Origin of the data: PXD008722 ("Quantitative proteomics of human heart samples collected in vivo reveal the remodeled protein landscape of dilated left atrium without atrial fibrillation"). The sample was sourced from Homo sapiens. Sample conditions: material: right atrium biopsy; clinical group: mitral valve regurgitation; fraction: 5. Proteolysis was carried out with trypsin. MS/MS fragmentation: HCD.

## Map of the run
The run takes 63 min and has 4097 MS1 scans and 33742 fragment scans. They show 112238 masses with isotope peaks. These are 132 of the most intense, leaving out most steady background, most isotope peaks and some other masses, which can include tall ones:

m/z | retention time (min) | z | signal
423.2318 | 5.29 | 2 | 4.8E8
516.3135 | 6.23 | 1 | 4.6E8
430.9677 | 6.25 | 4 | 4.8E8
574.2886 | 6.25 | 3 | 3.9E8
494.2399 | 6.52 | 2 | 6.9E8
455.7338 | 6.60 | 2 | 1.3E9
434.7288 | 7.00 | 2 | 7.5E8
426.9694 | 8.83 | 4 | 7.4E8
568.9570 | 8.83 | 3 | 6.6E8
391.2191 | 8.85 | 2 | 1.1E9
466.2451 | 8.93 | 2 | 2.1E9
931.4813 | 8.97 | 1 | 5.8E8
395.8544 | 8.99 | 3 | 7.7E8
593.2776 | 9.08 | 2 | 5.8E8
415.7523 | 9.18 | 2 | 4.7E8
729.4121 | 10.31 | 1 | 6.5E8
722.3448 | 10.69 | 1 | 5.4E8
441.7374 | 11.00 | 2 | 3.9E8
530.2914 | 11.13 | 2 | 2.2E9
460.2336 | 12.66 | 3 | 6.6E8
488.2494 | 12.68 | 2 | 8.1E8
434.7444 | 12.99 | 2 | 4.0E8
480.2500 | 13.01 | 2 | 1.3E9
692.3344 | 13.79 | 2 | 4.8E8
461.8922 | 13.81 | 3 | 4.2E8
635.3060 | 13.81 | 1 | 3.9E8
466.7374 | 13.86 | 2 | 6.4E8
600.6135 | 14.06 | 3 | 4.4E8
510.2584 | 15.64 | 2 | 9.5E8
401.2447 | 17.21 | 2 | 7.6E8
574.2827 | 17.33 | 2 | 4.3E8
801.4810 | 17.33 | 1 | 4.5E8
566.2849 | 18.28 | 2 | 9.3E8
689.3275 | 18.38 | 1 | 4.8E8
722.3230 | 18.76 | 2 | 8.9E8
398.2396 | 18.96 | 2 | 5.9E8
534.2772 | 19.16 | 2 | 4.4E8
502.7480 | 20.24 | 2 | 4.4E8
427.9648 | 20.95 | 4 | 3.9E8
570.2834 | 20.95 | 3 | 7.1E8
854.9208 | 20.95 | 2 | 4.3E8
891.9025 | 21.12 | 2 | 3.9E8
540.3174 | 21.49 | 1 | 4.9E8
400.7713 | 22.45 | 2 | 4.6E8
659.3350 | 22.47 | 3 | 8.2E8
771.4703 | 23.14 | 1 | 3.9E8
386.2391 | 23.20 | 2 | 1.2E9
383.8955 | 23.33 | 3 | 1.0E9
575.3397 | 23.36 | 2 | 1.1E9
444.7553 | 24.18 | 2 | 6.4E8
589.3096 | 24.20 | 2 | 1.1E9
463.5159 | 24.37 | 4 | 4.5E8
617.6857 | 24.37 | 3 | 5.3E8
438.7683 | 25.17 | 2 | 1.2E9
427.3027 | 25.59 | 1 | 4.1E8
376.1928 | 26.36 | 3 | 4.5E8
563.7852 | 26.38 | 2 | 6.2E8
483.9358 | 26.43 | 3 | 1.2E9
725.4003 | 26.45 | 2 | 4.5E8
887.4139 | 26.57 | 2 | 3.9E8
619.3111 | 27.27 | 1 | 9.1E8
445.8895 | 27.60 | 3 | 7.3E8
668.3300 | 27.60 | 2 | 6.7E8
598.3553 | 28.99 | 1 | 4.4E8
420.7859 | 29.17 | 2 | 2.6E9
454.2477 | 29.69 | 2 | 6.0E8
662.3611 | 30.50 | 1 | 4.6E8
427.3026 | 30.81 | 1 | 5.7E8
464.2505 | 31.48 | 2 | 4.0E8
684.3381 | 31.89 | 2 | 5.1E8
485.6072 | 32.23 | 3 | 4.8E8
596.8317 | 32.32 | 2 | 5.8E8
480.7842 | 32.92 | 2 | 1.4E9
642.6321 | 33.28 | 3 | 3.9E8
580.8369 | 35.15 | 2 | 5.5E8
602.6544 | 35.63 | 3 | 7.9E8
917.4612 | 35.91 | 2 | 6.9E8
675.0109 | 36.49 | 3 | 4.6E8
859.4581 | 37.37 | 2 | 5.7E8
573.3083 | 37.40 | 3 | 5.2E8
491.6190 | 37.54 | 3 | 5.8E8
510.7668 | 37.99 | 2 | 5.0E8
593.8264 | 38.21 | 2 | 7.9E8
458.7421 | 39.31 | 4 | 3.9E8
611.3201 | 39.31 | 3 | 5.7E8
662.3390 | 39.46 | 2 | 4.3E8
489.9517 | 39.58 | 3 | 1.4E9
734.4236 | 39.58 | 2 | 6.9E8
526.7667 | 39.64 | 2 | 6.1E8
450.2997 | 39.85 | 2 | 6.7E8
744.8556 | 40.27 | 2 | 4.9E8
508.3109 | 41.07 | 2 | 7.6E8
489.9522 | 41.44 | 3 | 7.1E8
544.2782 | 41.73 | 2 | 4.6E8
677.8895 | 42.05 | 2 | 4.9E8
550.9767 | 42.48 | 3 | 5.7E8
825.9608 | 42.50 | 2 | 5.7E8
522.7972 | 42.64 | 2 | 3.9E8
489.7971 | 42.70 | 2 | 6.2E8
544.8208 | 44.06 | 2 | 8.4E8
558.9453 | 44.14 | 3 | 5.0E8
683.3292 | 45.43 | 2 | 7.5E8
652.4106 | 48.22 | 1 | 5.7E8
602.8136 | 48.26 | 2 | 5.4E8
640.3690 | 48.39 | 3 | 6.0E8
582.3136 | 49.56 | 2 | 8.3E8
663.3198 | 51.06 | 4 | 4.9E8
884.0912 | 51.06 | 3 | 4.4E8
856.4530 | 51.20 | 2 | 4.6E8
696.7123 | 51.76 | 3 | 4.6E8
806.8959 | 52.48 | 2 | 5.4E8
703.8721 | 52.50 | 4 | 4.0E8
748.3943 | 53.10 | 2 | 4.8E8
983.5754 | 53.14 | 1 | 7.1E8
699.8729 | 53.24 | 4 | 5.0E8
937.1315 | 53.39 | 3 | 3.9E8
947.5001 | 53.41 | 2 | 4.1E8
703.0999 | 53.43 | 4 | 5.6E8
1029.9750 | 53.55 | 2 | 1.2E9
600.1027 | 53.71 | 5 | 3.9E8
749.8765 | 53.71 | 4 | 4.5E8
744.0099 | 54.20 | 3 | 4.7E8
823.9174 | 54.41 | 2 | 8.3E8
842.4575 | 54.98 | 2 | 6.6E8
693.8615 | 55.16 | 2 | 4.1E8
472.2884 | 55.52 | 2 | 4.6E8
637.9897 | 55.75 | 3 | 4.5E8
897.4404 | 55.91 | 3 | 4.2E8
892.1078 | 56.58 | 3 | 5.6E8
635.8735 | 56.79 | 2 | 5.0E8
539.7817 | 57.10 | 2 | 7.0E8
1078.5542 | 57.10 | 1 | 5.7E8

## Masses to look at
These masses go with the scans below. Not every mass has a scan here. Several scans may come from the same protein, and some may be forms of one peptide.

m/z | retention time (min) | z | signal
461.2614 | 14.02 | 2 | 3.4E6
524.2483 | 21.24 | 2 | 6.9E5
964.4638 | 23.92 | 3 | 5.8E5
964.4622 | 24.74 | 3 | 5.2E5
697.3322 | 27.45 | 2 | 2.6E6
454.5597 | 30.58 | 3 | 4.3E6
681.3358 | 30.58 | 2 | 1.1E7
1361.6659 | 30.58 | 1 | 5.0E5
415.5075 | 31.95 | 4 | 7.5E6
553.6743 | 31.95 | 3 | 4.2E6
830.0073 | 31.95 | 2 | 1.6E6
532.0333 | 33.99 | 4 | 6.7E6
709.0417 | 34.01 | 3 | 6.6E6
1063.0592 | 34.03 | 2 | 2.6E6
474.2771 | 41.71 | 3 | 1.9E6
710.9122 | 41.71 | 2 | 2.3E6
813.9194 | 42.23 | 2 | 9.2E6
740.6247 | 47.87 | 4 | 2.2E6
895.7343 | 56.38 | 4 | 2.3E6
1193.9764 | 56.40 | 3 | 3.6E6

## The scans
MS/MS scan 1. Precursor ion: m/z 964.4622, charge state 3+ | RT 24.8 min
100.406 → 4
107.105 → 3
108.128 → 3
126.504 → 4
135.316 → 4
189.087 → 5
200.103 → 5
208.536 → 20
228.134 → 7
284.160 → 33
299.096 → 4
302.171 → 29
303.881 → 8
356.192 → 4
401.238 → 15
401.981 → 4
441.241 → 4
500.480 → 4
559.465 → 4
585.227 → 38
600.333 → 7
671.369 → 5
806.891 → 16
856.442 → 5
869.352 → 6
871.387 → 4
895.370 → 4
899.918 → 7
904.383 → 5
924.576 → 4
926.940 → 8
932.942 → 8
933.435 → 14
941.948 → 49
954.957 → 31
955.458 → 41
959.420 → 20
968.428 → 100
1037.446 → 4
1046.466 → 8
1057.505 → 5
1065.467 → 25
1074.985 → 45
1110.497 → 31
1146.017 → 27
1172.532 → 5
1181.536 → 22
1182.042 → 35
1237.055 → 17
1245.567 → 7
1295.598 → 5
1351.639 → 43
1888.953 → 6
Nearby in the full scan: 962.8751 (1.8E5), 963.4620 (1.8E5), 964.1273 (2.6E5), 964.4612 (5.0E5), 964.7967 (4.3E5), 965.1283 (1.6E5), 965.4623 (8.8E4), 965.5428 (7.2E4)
Ions assigned: y6 = 869.35 | y7 = 968.43 | y8 = 1065.47 | y11 = 1351.64 | y20++ = 1046.47 | y21++ = 1074.99 | y22++ = 1110.50 | y23++ = 1146.02 | y24++ = 1181.54 | y25++ = 1245.57 | b2 = 189.09 | b3 = 302.17 | b4 = 401.24 | b6 = 600.33 | b7 = 671.37 | b10 = 856.44 | y18-H2O++ = 959.42 | y24-H2O++ = 1172.53 | y25-NH3++ = 1237.06 | b3-H2O = 284.16 | b27-NH3++ = 1295.60 | int QA = 200.10 | int VQ = 228.13 | y24++ 13C = 1182.04
Possible peptides:
* TSIVQAAAGGVPGGGSNN[Deamidated]GKTPVC[Carbamidomethyl]HQC[Carbamidomethyl]HK as its M+1 isotope, 0.85
Protein: PDZ and LIM domain protein 7 (PDLIM7, Q9NR12)

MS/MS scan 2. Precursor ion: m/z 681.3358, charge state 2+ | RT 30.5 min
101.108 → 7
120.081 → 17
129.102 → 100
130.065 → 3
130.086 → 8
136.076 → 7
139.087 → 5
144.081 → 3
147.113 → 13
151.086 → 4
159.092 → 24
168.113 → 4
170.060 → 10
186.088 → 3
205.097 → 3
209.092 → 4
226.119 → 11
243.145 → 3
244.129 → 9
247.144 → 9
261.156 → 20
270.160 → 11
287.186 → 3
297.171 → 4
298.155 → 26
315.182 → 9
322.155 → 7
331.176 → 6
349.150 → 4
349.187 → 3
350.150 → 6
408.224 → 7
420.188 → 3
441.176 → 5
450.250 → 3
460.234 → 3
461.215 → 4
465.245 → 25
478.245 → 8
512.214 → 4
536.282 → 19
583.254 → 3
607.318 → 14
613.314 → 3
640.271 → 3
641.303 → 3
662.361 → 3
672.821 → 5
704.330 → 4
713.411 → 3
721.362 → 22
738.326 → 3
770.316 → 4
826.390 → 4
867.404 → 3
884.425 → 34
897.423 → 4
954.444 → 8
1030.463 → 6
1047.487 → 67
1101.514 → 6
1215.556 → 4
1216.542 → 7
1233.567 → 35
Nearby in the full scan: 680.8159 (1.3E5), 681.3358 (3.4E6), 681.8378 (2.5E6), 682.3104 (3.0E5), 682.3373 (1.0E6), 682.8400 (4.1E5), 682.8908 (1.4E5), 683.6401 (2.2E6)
Ions assigned: y1 = 147.11 | y2 = 261.16 | y3 = 408.22 | y4 = 465.25 | y5 = 536.28 | y6 = 607.32 | y7 = 721.36 | y8 = 884.43 | y9 = 1047.49 | y10 = 1233.57 | b2 = 315.18 | b3 = 478.25 | b4 = 641.30 | b6 = 826.39 | b7 = 897.42 | b8 = 954.44 | b9 = 1101.51 | b10 = 1215.56 | y1-H2O = 129.10 | y1-NH3 = 130.09 | y2-H2O = 243.15 | y2-NH3 = 244.13 | y7-NH3 = 704.33 | y8-NH3 = 867.40 | y9-NH3 = 1030.46 | y10-NH3 = 1216.54 | b2-H2O = 297.17 | b2-NH3 = 298.16 | b3-H2O = 460.23 | b3-NH3 = 461.22 | b5-NH3 = 738.33 | a1 = 101.11 | a2 = 287.19 | a3 = 450.25 | a4 = 613.31 | p-NH3++ = 672.82 | int NA = 186.09 | int GF = 205.10 | int WY-CO = 322.16 | int YNA = 349.15 | int WY = 350.15 | int YNAA = 420.19 | int YYN = 441.18 | int YYNA = 512.21 | imm. F = 120.08 | imm. Y = 136.08 | imm. W = 159.09
Possible peptides:
* KWYYNAAGFNK, 0.99
Protein: Cytochrome b-c1 complex subunit 7 (UQCRB, P14927)

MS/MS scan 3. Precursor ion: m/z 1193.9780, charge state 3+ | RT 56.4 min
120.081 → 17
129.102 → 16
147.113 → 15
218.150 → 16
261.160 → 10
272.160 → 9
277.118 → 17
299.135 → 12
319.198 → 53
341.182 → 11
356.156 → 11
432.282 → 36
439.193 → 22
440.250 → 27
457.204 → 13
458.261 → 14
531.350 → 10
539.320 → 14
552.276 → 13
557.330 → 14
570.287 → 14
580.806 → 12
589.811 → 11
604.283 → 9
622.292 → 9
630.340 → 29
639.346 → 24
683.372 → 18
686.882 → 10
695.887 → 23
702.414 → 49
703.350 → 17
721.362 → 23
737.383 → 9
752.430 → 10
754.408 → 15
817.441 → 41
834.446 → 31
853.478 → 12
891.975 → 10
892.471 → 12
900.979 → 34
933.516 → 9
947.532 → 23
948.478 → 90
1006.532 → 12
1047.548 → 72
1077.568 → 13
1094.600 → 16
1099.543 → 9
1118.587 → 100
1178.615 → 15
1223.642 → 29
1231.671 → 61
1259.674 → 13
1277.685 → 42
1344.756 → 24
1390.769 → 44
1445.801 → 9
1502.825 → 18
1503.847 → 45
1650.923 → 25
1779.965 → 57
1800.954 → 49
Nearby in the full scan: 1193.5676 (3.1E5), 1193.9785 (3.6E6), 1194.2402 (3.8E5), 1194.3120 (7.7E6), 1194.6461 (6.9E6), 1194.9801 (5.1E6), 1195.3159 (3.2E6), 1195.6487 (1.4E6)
Ions assigned: y1 = 147.11 | y2 = 218.15 | y3 = 319.20 | y4 = 432.28 | y5 = 531.35 | y7 = 702.41 | y8 = 817.44 | y9 = 948.48 | y10 = 1047.55 | y11 = 1118.59 | y12 = 1231.67 | y13 = 1344.76 | y14 = 1445.80 | y15 = 1502.83 | y18 = 1800.95 | y18++ = 900.98 | b3 = 272.16 | b5 = 458.26 | b6 = 557.33 | b10 = 1006.53 | b11 = 1077.57 | b12 = 1178.62 | b12++ = 589.81 | b13 = 1277.69 | b13++ = 639.35 | b14 = 1390.77 | b14++ = 695.89 | b15 = 1503.85 | b15++ = 752.43 | b16 = 1650.92 | b17 = 1779.97 | y1-H2O = 129.10 | y18-H2O++ = 891.98 | y18-NH3++ = 892.47 | b4-H2O = 341.18 | b5-H2O = 440.25 | b6-H2O = 539.32 | b12-H2O++ = 580.81 | b13-H2O = 1259.67 | b13-H2O++ = 630.34 | b14-H2O++ = 686.88 | int LF = 261.16 | int FE = 277.12 | int PSN = 299.14 | int PSNG = 356.16 | int PSNGT = 457.20 | int PSNGTL = 570.29 | int PSHQAT = 622.29 | imm. F = 120.08
Possible peptides:
* GITSVVPSHQATVLLFEPSNGTLLAVMDGNVITAK, 0.99
Protein: Ketimine reductase mu-crystallin (CRYM, Q14894)

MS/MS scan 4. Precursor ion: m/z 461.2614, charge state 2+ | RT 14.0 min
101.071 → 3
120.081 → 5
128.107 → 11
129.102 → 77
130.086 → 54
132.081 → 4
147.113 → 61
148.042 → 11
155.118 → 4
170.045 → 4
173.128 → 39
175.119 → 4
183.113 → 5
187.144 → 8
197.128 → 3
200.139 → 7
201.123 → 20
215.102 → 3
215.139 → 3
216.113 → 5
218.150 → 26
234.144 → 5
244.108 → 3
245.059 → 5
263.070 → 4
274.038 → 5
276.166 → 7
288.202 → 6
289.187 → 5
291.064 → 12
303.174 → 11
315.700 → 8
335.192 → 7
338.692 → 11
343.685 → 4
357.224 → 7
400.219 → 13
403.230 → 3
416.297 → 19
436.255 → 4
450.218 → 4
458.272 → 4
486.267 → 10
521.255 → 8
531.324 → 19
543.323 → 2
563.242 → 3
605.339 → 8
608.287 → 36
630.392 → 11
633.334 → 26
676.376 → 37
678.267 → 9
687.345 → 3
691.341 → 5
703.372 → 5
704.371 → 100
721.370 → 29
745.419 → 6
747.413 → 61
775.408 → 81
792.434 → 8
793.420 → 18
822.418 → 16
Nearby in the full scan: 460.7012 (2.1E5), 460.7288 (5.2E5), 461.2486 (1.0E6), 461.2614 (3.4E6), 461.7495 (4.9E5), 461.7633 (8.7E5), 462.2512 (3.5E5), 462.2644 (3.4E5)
Ions assigned: y1 = 147.11 | y2 = 218.15 | y3 = 289.19 | y4 = 436.26 | b2 = 201.12 | b3 = 357.22 | b4 = 486.27 | b5 = 633.33 | b6 = 704.37 | b7 = 775.41 | y1-H2O = 129.10 | y1-NH3 = 130.09 | y2-H2O = 200.14 | b2-H2O = 183.11 | b6-NH3 = 687.35 | b6-H2O++ = 343.69 | a2 = 173.13 | a4 = 458.27 | a5 = 605.34 | a6 = 676.38 | a7 = 747.41 | imm. F = 120.08
Possible peptides:
* SIREFAAK, 0.99
Protein: Retinol dehydrogenase 13 (RDH13, Q8NBN7)

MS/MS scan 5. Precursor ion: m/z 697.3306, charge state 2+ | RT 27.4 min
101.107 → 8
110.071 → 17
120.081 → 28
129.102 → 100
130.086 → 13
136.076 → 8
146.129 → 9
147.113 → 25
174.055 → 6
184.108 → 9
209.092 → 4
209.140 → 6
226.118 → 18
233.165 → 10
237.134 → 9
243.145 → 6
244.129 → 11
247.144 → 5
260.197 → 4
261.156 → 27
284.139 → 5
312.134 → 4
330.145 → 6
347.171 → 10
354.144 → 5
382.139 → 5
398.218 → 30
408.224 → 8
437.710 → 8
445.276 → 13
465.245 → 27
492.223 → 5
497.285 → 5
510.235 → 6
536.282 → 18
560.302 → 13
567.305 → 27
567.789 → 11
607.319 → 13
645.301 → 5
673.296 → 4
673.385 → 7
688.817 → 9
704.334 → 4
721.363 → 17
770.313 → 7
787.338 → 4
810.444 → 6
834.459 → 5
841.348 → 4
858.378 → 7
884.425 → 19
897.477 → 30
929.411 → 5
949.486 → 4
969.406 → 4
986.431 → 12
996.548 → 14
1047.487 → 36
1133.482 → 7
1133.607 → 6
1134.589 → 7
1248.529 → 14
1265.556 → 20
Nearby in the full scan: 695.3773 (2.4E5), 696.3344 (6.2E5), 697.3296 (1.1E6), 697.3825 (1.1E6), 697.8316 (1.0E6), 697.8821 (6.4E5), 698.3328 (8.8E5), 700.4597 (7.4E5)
Against scan 2, this peptide measures about 31.99 Da heavier. Recurring here: that scan's y2, y3, y4, y5, y6, y7, y8 and y9. Moved by the same mass: that scan's b2 to 347.17, b3 to 510.24, b4 to 673.30, b6 to 858.38, b7 to 929.41.
Ions assigned: y1 = 147.11 | y2 = 261.16 | y3 = 408.22 | y4 = 465.25 | y5 = 536.28 | y6 = 607.32 | y7 = 721.36 | y8 = 884.43 | y9 = 1047.49 | y10 = 1265.56 | b2 = 347.17 | b3 = 510.24 | b4 = 673.30 | b5 = 787.34 | b6 = 858.38 | b7 = 929.41 | b8 = 986.43 | y1-H2O = 129.10 | y1-NH3 = 130.09 | y2-H2O = 243.15 | y2-NH3 = 244.13 | y7-NH3 = 704.33 | y10-NH3 = 1248.53 | b2-NH3 = 330.15 | b3-H2O = 492.22 | b5-NH3 = 770.31 | b6-NH3 = 841.35 | b8-NH3 = 969.41 | a1 = 101.11 | a4 = 645.30 | p-NH3++ = 688.82 | int W[Dioxidation]Y-CO = 354.14 | int W[Dioxidation]Y = 382.14 | imm. F = 120.08 | imm. Y = 136.08
Possible peptides:
* KW[Dioxidation]YYNAAGFNK, 0.90
Protein: Cytochrome b-c1 complex subunit 7 (UQCRB, P14927)

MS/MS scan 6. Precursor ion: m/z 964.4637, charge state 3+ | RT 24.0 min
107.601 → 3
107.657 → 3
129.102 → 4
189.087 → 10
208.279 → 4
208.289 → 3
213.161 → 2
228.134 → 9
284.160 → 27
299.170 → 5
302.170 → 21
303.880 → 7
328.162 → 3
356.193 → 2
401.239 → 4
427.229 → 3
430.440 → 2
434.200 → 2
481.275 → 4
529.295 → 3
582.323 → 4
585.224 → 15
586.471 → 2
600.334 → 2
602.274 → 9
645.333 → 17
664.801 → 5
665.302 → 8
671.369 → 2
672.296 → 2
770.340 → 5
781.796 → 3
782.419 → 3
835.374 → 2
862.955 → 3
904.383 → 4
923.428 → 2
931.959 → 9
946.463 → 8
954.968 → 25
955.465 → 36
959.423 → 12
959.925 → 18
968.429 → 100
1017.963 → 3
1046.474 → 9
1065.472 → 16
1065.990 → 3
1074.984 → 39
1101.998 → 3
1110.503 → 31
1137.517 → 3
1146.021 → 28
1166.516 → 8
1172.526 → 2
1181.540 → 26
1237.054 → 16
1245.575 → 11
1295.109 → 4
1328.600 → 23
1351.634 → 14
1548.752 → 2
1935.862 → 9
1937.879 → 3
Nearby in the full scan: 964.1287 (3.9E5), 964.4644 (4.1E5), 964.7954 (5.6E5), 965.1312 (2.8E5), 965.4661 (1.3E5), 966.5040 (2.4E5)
Ions assigned: y8 = 1065.47 | y9 = 1166.52 | y11 = 1351.63 | y18 = 1935.86 | y19++ = 1017.96 | y20++ = 1046.47 | y21++ = 1074.98 | y22++ = 1110.50 | y23++ = 1146.02 | y24++ = 1181.54 | y25++ = 1245.58 | y26++ = 1295.11 | b2 = 189.09 | b3 = 302.17 | b4 = 401.24 | b5 = 529.30 | b6 = 600.33 | b7 = 671.37 | y1-H2O = 129.10 | y18-H2O++ = 959.42 | y18-NH3++ = 959.93 | y22-NH3++ = 1102.00 | y23-NH3++ = 1137.52 | y24-H2O++ = 1172.53 | y25-NH3++ = 1237.05 | b3-H2O = 284.16 | b6-H2O = 582.32 | int IV = 213.16 | int VQ = 228.13 | int VQA = 299.17
Possible peptides:
* TSIVQAAAGGVPGGGSNN[Deamidated]GKTPVC[Carbamidomethyl]HQC[Carbamidomethyl]HK as its M+1 isotope, 0.85
* TSIVQAAAGGVPGGGSN[Deamidated]NGKTPVC[Carbamidomethyl]HQC[Carbamidomethyl]HK as its M+1 isotope, 0.05
Protein: PDZ and LIM domain protein 7 (PDLIM7, Q9NR12)

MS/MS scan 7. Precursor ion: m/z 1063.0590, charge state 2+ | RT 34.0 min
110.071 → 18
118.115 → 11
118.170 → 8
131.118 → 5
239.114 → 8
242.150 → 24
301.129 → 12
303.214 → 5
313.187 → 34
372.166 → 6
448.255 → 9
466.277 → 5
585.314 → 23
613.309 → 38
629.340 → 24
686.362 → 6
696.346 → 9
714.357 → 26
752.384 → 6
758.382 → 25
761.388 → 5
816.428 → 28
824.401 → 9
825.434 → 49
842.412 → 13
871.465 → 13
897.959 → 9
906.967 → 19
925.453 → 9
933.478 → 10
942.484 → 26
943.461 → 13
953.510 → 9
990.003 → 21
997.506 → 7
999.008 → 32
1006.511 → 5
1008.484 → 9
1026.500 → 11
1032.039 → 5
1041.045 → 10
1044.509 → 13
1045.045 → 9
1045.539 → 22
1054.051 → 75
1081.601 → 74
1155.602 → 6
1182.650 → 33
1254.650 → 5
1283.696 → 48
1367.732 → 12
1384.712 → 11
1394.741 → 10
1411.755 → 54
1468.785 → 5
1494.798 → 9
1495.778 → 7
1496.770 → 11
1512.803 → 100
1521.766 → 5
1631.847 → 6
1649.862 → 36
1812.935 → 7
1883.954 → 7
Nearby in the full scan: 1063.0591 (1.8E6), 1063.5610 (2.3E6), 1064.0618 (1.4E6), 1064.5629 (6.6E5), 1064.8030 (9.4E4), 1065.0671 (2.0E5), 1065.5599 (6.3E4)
Ions assigned: y2 = 303.21 | y3 = 466.28 | y4 = 629.34 | y5 = 758.38 | y6 = 871.47 | y8 = 1081.60 | y9 = 1182.65 | y10 = 1283.70 | y11 = 1411.76 | y12 = 1512.80 | y13 = 1649.86 | y13++ = 825.43 | y14 = 1812.94 | y14++ = 906.97 | y15 = 1883.95 | y15++ = 942.48 | y16++ = 1006.51 | b2 = 242.15 | b3 = 313.19 | b5 = 613.31 | b6 = 714.36 | b7 = 842.41 | b8 = 943.46 | b9 = 1044.51 | b11 = 1254.65 | b12 = 1367.73 | b13 = 1496.77 | b16++ = 990.00 | y11-NH3 = 1394.74 | y12-H2O = 1494.80 | y12-NH3 = 1495.78 | y13-H2O = 1631.85 | y13-H2O++ = 816.43 | y14-H2O++ = 897.96 | y15-H2O++ = 933.48 | y16-H2O++ = 997.51 | b6-H2O = 696.35 | b7-H2O = 824.40 | b8-H2O = 925.45 | b9-H2O = 1026.50 | a5 = 585.31 | a6 = 686.36 | a13 = 1468.79 | p-H2O++ = 1054.05 | int HT = 239.11 | int YH = 301.13 | int AYH = 372.17 | imm. H = 110.07
Possible peptides:
* LQAYHTQTTPLIEYYRK, 0.99
Protein: Adenylate kinase 2, mitochondrial (AK2, P54819)

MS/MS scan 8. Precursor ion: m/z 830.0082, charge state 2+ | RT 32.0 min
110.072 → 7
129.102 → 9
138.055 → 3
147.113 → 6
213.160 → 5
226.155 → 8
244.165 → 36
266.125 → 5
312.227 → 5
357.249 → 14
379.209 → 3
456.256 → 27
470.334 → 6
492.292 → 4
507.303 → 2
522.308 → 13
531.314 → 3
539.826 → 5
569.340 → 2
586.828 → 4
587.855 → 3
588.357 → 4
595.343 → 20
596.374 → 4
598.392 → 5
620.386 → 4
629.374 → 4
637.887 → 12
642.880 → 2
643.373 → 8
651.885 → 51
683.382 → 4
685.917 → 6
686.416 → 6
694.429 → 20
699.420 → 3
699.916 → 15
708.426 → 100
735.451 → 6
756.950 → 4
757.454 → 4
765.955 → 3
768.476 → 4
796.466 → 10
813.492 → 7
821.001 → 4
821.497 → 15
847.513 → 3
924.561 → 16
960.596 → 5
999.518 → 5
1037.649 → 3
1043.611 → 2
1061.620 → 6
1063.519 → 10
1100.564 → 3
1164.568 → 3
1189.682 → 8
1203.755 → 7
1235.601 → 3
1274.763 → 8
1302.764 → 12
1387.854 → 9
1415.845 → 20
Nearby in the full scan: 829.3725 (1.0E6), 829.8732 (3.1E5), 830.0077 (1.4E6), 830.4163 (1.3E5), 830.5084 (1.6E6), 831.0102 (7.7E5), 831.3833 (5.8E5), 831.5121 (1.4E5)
Ions assigned: y1 = 147.11 | y2 = 244.17 | y3 = 357.25 | y4 = 470.33 | y5 = 598.39 | y6 = 735.45 | y10 = 1203.76 | b4 = 456.26 | b5 = 569.34 | b6 = 683.38 | b7 = 796.47 | b8 = 924.56 | b9 = 1061.62 | b9++ = 531.31 | b10 = 1189.68 | b10++ = 595.34 | b11 = 1302.76 | b11++ = 651.89 | b12 = 1415.85 | b12++ = 708.43 | b13++ = 756.95 | y1-H2O = 129.10 | y2-H2O = 226.16 | b9-H2O = 1043.61 | b9-H2O++ = 522.31 | b10-NH3++ = 586.83 | b11-H2O++ = 642.88 | b11-NH3++ = 643.37 | b12-H2O++ = 699.42 | b12-NH3++ = 699.92 | a7 = 768.48 | a11 = 1274.76 | a12 = 1387.85 | p-H2O++ = 821.00 | p-NH3++ = 821.50 | int HQ = 266.13 | int HQI = 379.21 | int HQIL = 492.29 | int LKHQ = 507.30 | imm. H = 110.07 | b13++ 13C = 757.45
Possible peptides:
* RALDLNLKHQILPK, 0.99
Protein: Cytochrome b-c1 complex subunit 7 (UQCRB, P14927)

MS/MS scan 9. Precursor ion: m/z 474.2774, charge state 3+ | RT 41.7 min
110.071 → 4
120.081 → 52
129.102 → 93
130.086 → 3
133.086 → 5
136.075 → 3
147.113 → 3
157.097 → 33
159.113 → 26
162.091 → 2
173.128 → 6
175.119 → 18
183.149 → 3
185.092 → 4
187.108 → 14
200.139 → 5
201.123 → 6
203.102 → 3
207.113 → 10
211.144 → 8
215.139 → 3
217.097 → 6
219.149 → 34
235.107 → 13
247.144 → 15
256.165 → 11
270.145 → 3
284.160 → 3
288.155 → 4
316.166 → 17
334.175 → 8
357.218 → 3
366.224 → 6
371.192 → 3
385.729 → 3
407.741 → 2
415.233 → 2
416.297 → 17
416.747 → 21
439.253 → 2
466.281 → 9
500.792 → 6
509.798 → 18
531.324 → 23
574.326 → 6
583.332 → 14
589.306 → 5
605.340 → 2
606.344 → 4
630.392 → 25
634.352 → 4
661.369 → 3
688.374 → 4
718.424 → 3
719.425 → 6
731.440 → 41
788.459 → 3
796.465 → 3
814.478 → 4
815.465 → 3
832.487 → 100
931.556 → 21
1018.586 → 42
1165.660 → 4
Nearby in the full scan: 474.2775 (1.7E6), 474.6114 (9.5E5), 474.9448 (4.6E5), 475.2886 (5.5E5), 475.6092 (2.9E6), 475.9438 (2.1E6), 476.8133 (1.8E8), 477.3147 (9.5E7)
Ions assigned: y1 = 175.12 | y3 = 416.30 | y4 = 531.32 | y5 = 630.39 | y6 = 731.44 | y6++ = 366.22 | y7 = 832.49 | y7++ = 416.75 | y8 = 931.56 | y8++ = 466.28 | y9 = 1018.59 | y9++ = 509.80 | y10 = 1165.66 | y10++ = 583.33 | b2 = 157.10 | b3 = 256.17 | y3-NH3++ = 200.14 | y6-H2O++ = 357.22 | y7-H2O = 814.48 | y7-NH3 = 815.47 | y7-H2O++ = 407.74 | y9-H2O++ = 500.79 | y10-H2O++ = 574.33 | a2 = 129.10 | int SV-CO = 159.11 | int VT-CO = 173.13 | int TT-H2O = 185.09 | int SV = 187.11 | int VT = 201.12 | int TT = 203.10 | int FS-CO = 207.11 | int FS-H2O = 217.10 | int VF-CO = 219.15 | int FS = 235.11 | int VF = 247.14 | int SVT-H2O = 270.15 | int SVT = 288.16 | int VFS-H2O = 316.17 | int VFS = 334.18 | imm. F = 120.08
Possible peptides:
* GVVFSVTTVDLKR, 0.99
Protein: Chloride intracellular channel protein 4 (CLIC4, Q9Y696)

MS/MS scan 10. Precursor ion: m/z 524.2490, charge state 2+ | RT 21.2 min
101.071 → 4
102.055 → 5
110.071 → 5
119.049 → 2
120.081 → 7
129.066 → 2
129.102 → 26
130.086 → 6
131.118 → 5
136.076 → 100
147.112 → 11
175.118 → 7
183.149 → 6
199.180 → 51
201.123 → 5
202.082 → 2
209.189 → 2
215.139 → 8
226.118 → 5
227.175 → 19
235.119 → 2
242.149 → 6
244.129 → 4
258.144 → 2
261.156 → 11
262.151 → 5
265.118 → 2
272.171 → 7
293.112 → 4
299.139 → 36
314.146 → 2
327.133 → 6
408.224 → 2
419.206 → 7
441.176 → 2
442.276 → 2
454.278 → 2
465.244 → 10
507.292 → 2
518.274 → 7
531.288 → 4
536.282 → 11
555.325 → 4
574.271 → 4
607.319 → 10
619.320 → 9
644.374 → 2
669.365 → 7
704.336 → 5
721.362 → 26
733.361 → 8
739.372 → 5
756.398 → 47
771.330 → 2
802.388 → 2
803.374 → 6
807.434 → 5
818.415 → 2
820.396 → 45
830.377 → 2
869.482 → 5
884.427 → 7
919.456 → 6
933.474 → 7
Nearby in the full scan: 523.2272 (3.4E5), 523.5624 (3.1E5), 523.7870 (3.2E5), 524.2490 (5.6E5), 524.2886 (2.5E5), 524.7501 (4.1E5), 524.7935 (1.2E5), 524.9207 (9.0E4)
Compared with scan 2, the neutral mass is about 314.17 Da lighter. Shared peaks include scan 2's y1, y2, y3, y4, y5, y6, y7 and y8. Moved by the same mass: that scan's b4 to 327.13 (b2 here).
Ions assigned: y1 = 147.11 | y2 = 261.16 | y3 = 408.22 | y4 = 465.24 | y5 = 536.28 | y6 = 607.32 | y7 = 721.36 | y8 = 884.43 | b2 = 327.13 | b3 = 441.18 | y1-H2O = 129.10 | y1-NH3 = 130.09 | y2-NH3 = 244.13 | y7-NH3 = 704.34 | a2 = 299.14 | int AG-CO = 101.07 | int AG = 129.07 | int NAAG = 314.15 | imm. F = 120.08 | imm. Y = 136.08
Possible peptides:
* YYNAAGFNK, 0.99
Protein: Cytochrome b-c1 complex subunit 7 (UQCRB, P14927)

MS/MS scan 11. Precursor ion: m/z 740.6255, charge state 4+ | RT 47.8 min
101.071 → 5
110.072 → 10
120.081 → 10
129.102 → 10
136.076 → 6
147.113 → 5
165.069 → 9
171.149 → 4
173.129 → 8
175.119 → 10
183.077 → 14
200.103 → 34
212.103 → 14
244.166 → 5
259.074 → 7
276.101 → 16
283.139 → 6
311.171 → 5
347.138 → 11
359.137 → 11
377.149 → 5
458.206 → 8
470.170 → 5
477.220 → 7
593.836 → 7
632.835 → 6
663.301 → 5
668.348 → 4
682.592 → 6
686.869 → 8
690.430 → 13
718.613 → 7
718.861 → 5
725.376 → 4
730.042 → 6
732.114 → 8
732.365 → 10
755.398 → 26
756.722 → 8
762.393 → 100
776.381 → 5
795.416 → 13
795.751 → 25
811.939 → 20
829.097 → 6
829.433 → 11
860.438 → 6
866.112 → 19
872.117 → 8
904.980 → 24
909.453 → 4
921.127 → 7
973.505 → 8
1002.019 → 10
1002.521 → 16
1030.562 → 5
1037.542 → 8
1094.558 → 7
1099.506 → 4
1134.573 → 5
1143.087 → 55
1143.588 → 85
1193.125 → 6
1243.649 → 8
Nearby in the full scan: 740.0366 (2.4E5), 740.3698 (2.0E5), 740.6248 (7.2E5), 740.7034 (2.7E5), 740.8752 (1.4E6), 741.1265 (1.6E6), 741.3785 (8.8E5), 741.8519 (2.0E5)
Ions assigned: y1 = 175.12 | y6 = 690.43 | y9 = 1030.56 | y10++ = 593.84 | y12++ = 686.87 | y13++ = 755.40 | y14++ = 811.94 | y15++ = 904.98 | y16++ = 973.51 | y17++ = 1002.02 | y17+++ = 668.35 | y18++ = 1037.54 | y19++ = 1094.56 | y19+++ = 730.04 | y20++ = 1143.09 | y20+++ = 762.39 | y21+++ = 795.42 | y22+++ = 829.10 | b2 = 200.10 | b3 = 347.14 | y20-NH3++ = 1134.57 | b2-NH3 = 183.08 | b3-CH4SO = 283.14 | int PN = 212.10 | int QM[Oxidation] = 276.10 | int VPN = 311.17 | int M[Oxidation]QT-H2O = 359.14 | int M[Oxidation]QT = 377.15 | int PNAGH = 477.22 | int PNAGHW = 663.30 | imm. Q = 101.07 | imm. H = 110.07 | imm. F = 120.08 | y21+++ 13C = 795.75 | y22+++ 13C = 829.43 | y17++ 13C = 1002.52 | y20++ 13C = 1143.59
Possible peptides:
* AQM[Oxidation]QTVPNAGHWIHADRPQDFIAAIR, 0.99
Protein: sn-1-specific diacylglycerol lipase ABHD11 (ABHD11, Q8NFV4)

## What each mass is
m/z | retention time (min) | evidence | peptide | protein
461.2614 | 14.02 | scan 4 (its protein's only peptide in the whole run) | SIREFAAK | RDH13 (rests on one peptide)
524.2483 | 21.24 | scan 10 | YYNAAGFNK | UQCRB
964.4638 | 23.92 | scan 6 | TSIVQAAAGGVPGGGSNN[Deamidated]GKTPVC[Carbamidomethyl]HQC[Carbamidomethyl]HK as its M+1 isotope | PDLIM7
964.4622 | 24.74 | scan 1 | TSIVQAAAGGVPGGGSNN[Deamidated]GKTPVC[Carbamidomethyl]HQC[Carbamidomethyl]HK as its M+1 isotope | PDLIM7
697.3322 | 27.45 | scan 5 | KW[Dioxidation]YYNAAGFNK | UQCRB
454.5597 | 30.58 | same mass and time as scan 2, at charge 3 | KWYYNAAGFNK | UQCRB
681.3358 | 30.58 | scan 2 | KWYYNAAGFNK | UQCRB
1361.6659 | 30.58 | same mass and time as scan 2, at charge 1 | KWYYNAAGFNK | UQCRB
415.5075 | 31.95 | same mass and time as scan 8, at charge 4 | RALDLNLKHQILPK | UQCRB
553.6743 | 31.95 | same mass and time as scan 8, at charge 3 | RALDLNLKHQILPK | UQCRB
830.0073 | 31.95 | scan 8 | RALDLNLKHQILPK | UQCRB
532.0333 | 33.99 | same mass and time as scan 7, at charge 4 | LQAYHTQTTPLIEYYRK | AK2
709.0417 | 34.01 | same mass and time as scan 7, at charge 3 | LQAYHTQTTPLIEYYRK | AK2
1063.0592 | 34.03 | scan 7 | LQAYHTQTTPLIEYYRK | AK2
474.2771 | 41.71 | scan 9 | GVVFSVTTVDLKR | CLIC4
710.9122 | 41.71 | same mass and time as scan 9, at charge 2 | GVVFSVTTVDLKR | CLIC4
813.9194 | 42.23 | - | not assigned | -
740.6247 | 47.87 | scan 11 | AQM[Oxidation]QTVPNAGHWIHADRPQDFIAAIR | ABHD11
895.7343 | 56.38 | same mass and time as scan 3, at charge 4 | GITSVVPSHQATVLLFEPSNGTLLAVMDGNVITAK | CRYM
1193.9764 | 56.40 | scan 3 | GITSVVPSHQATVLLFEPSNGTLLAVMDGNVITAK | CRYM

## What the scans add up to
- Scans 2, 5, 8 and 10: 3 peptides of Cytochrome b-c1 complex subunit 7 (UQCRB, P14927). These scans cover residues 19-29 and 65-78 of its 111 residues.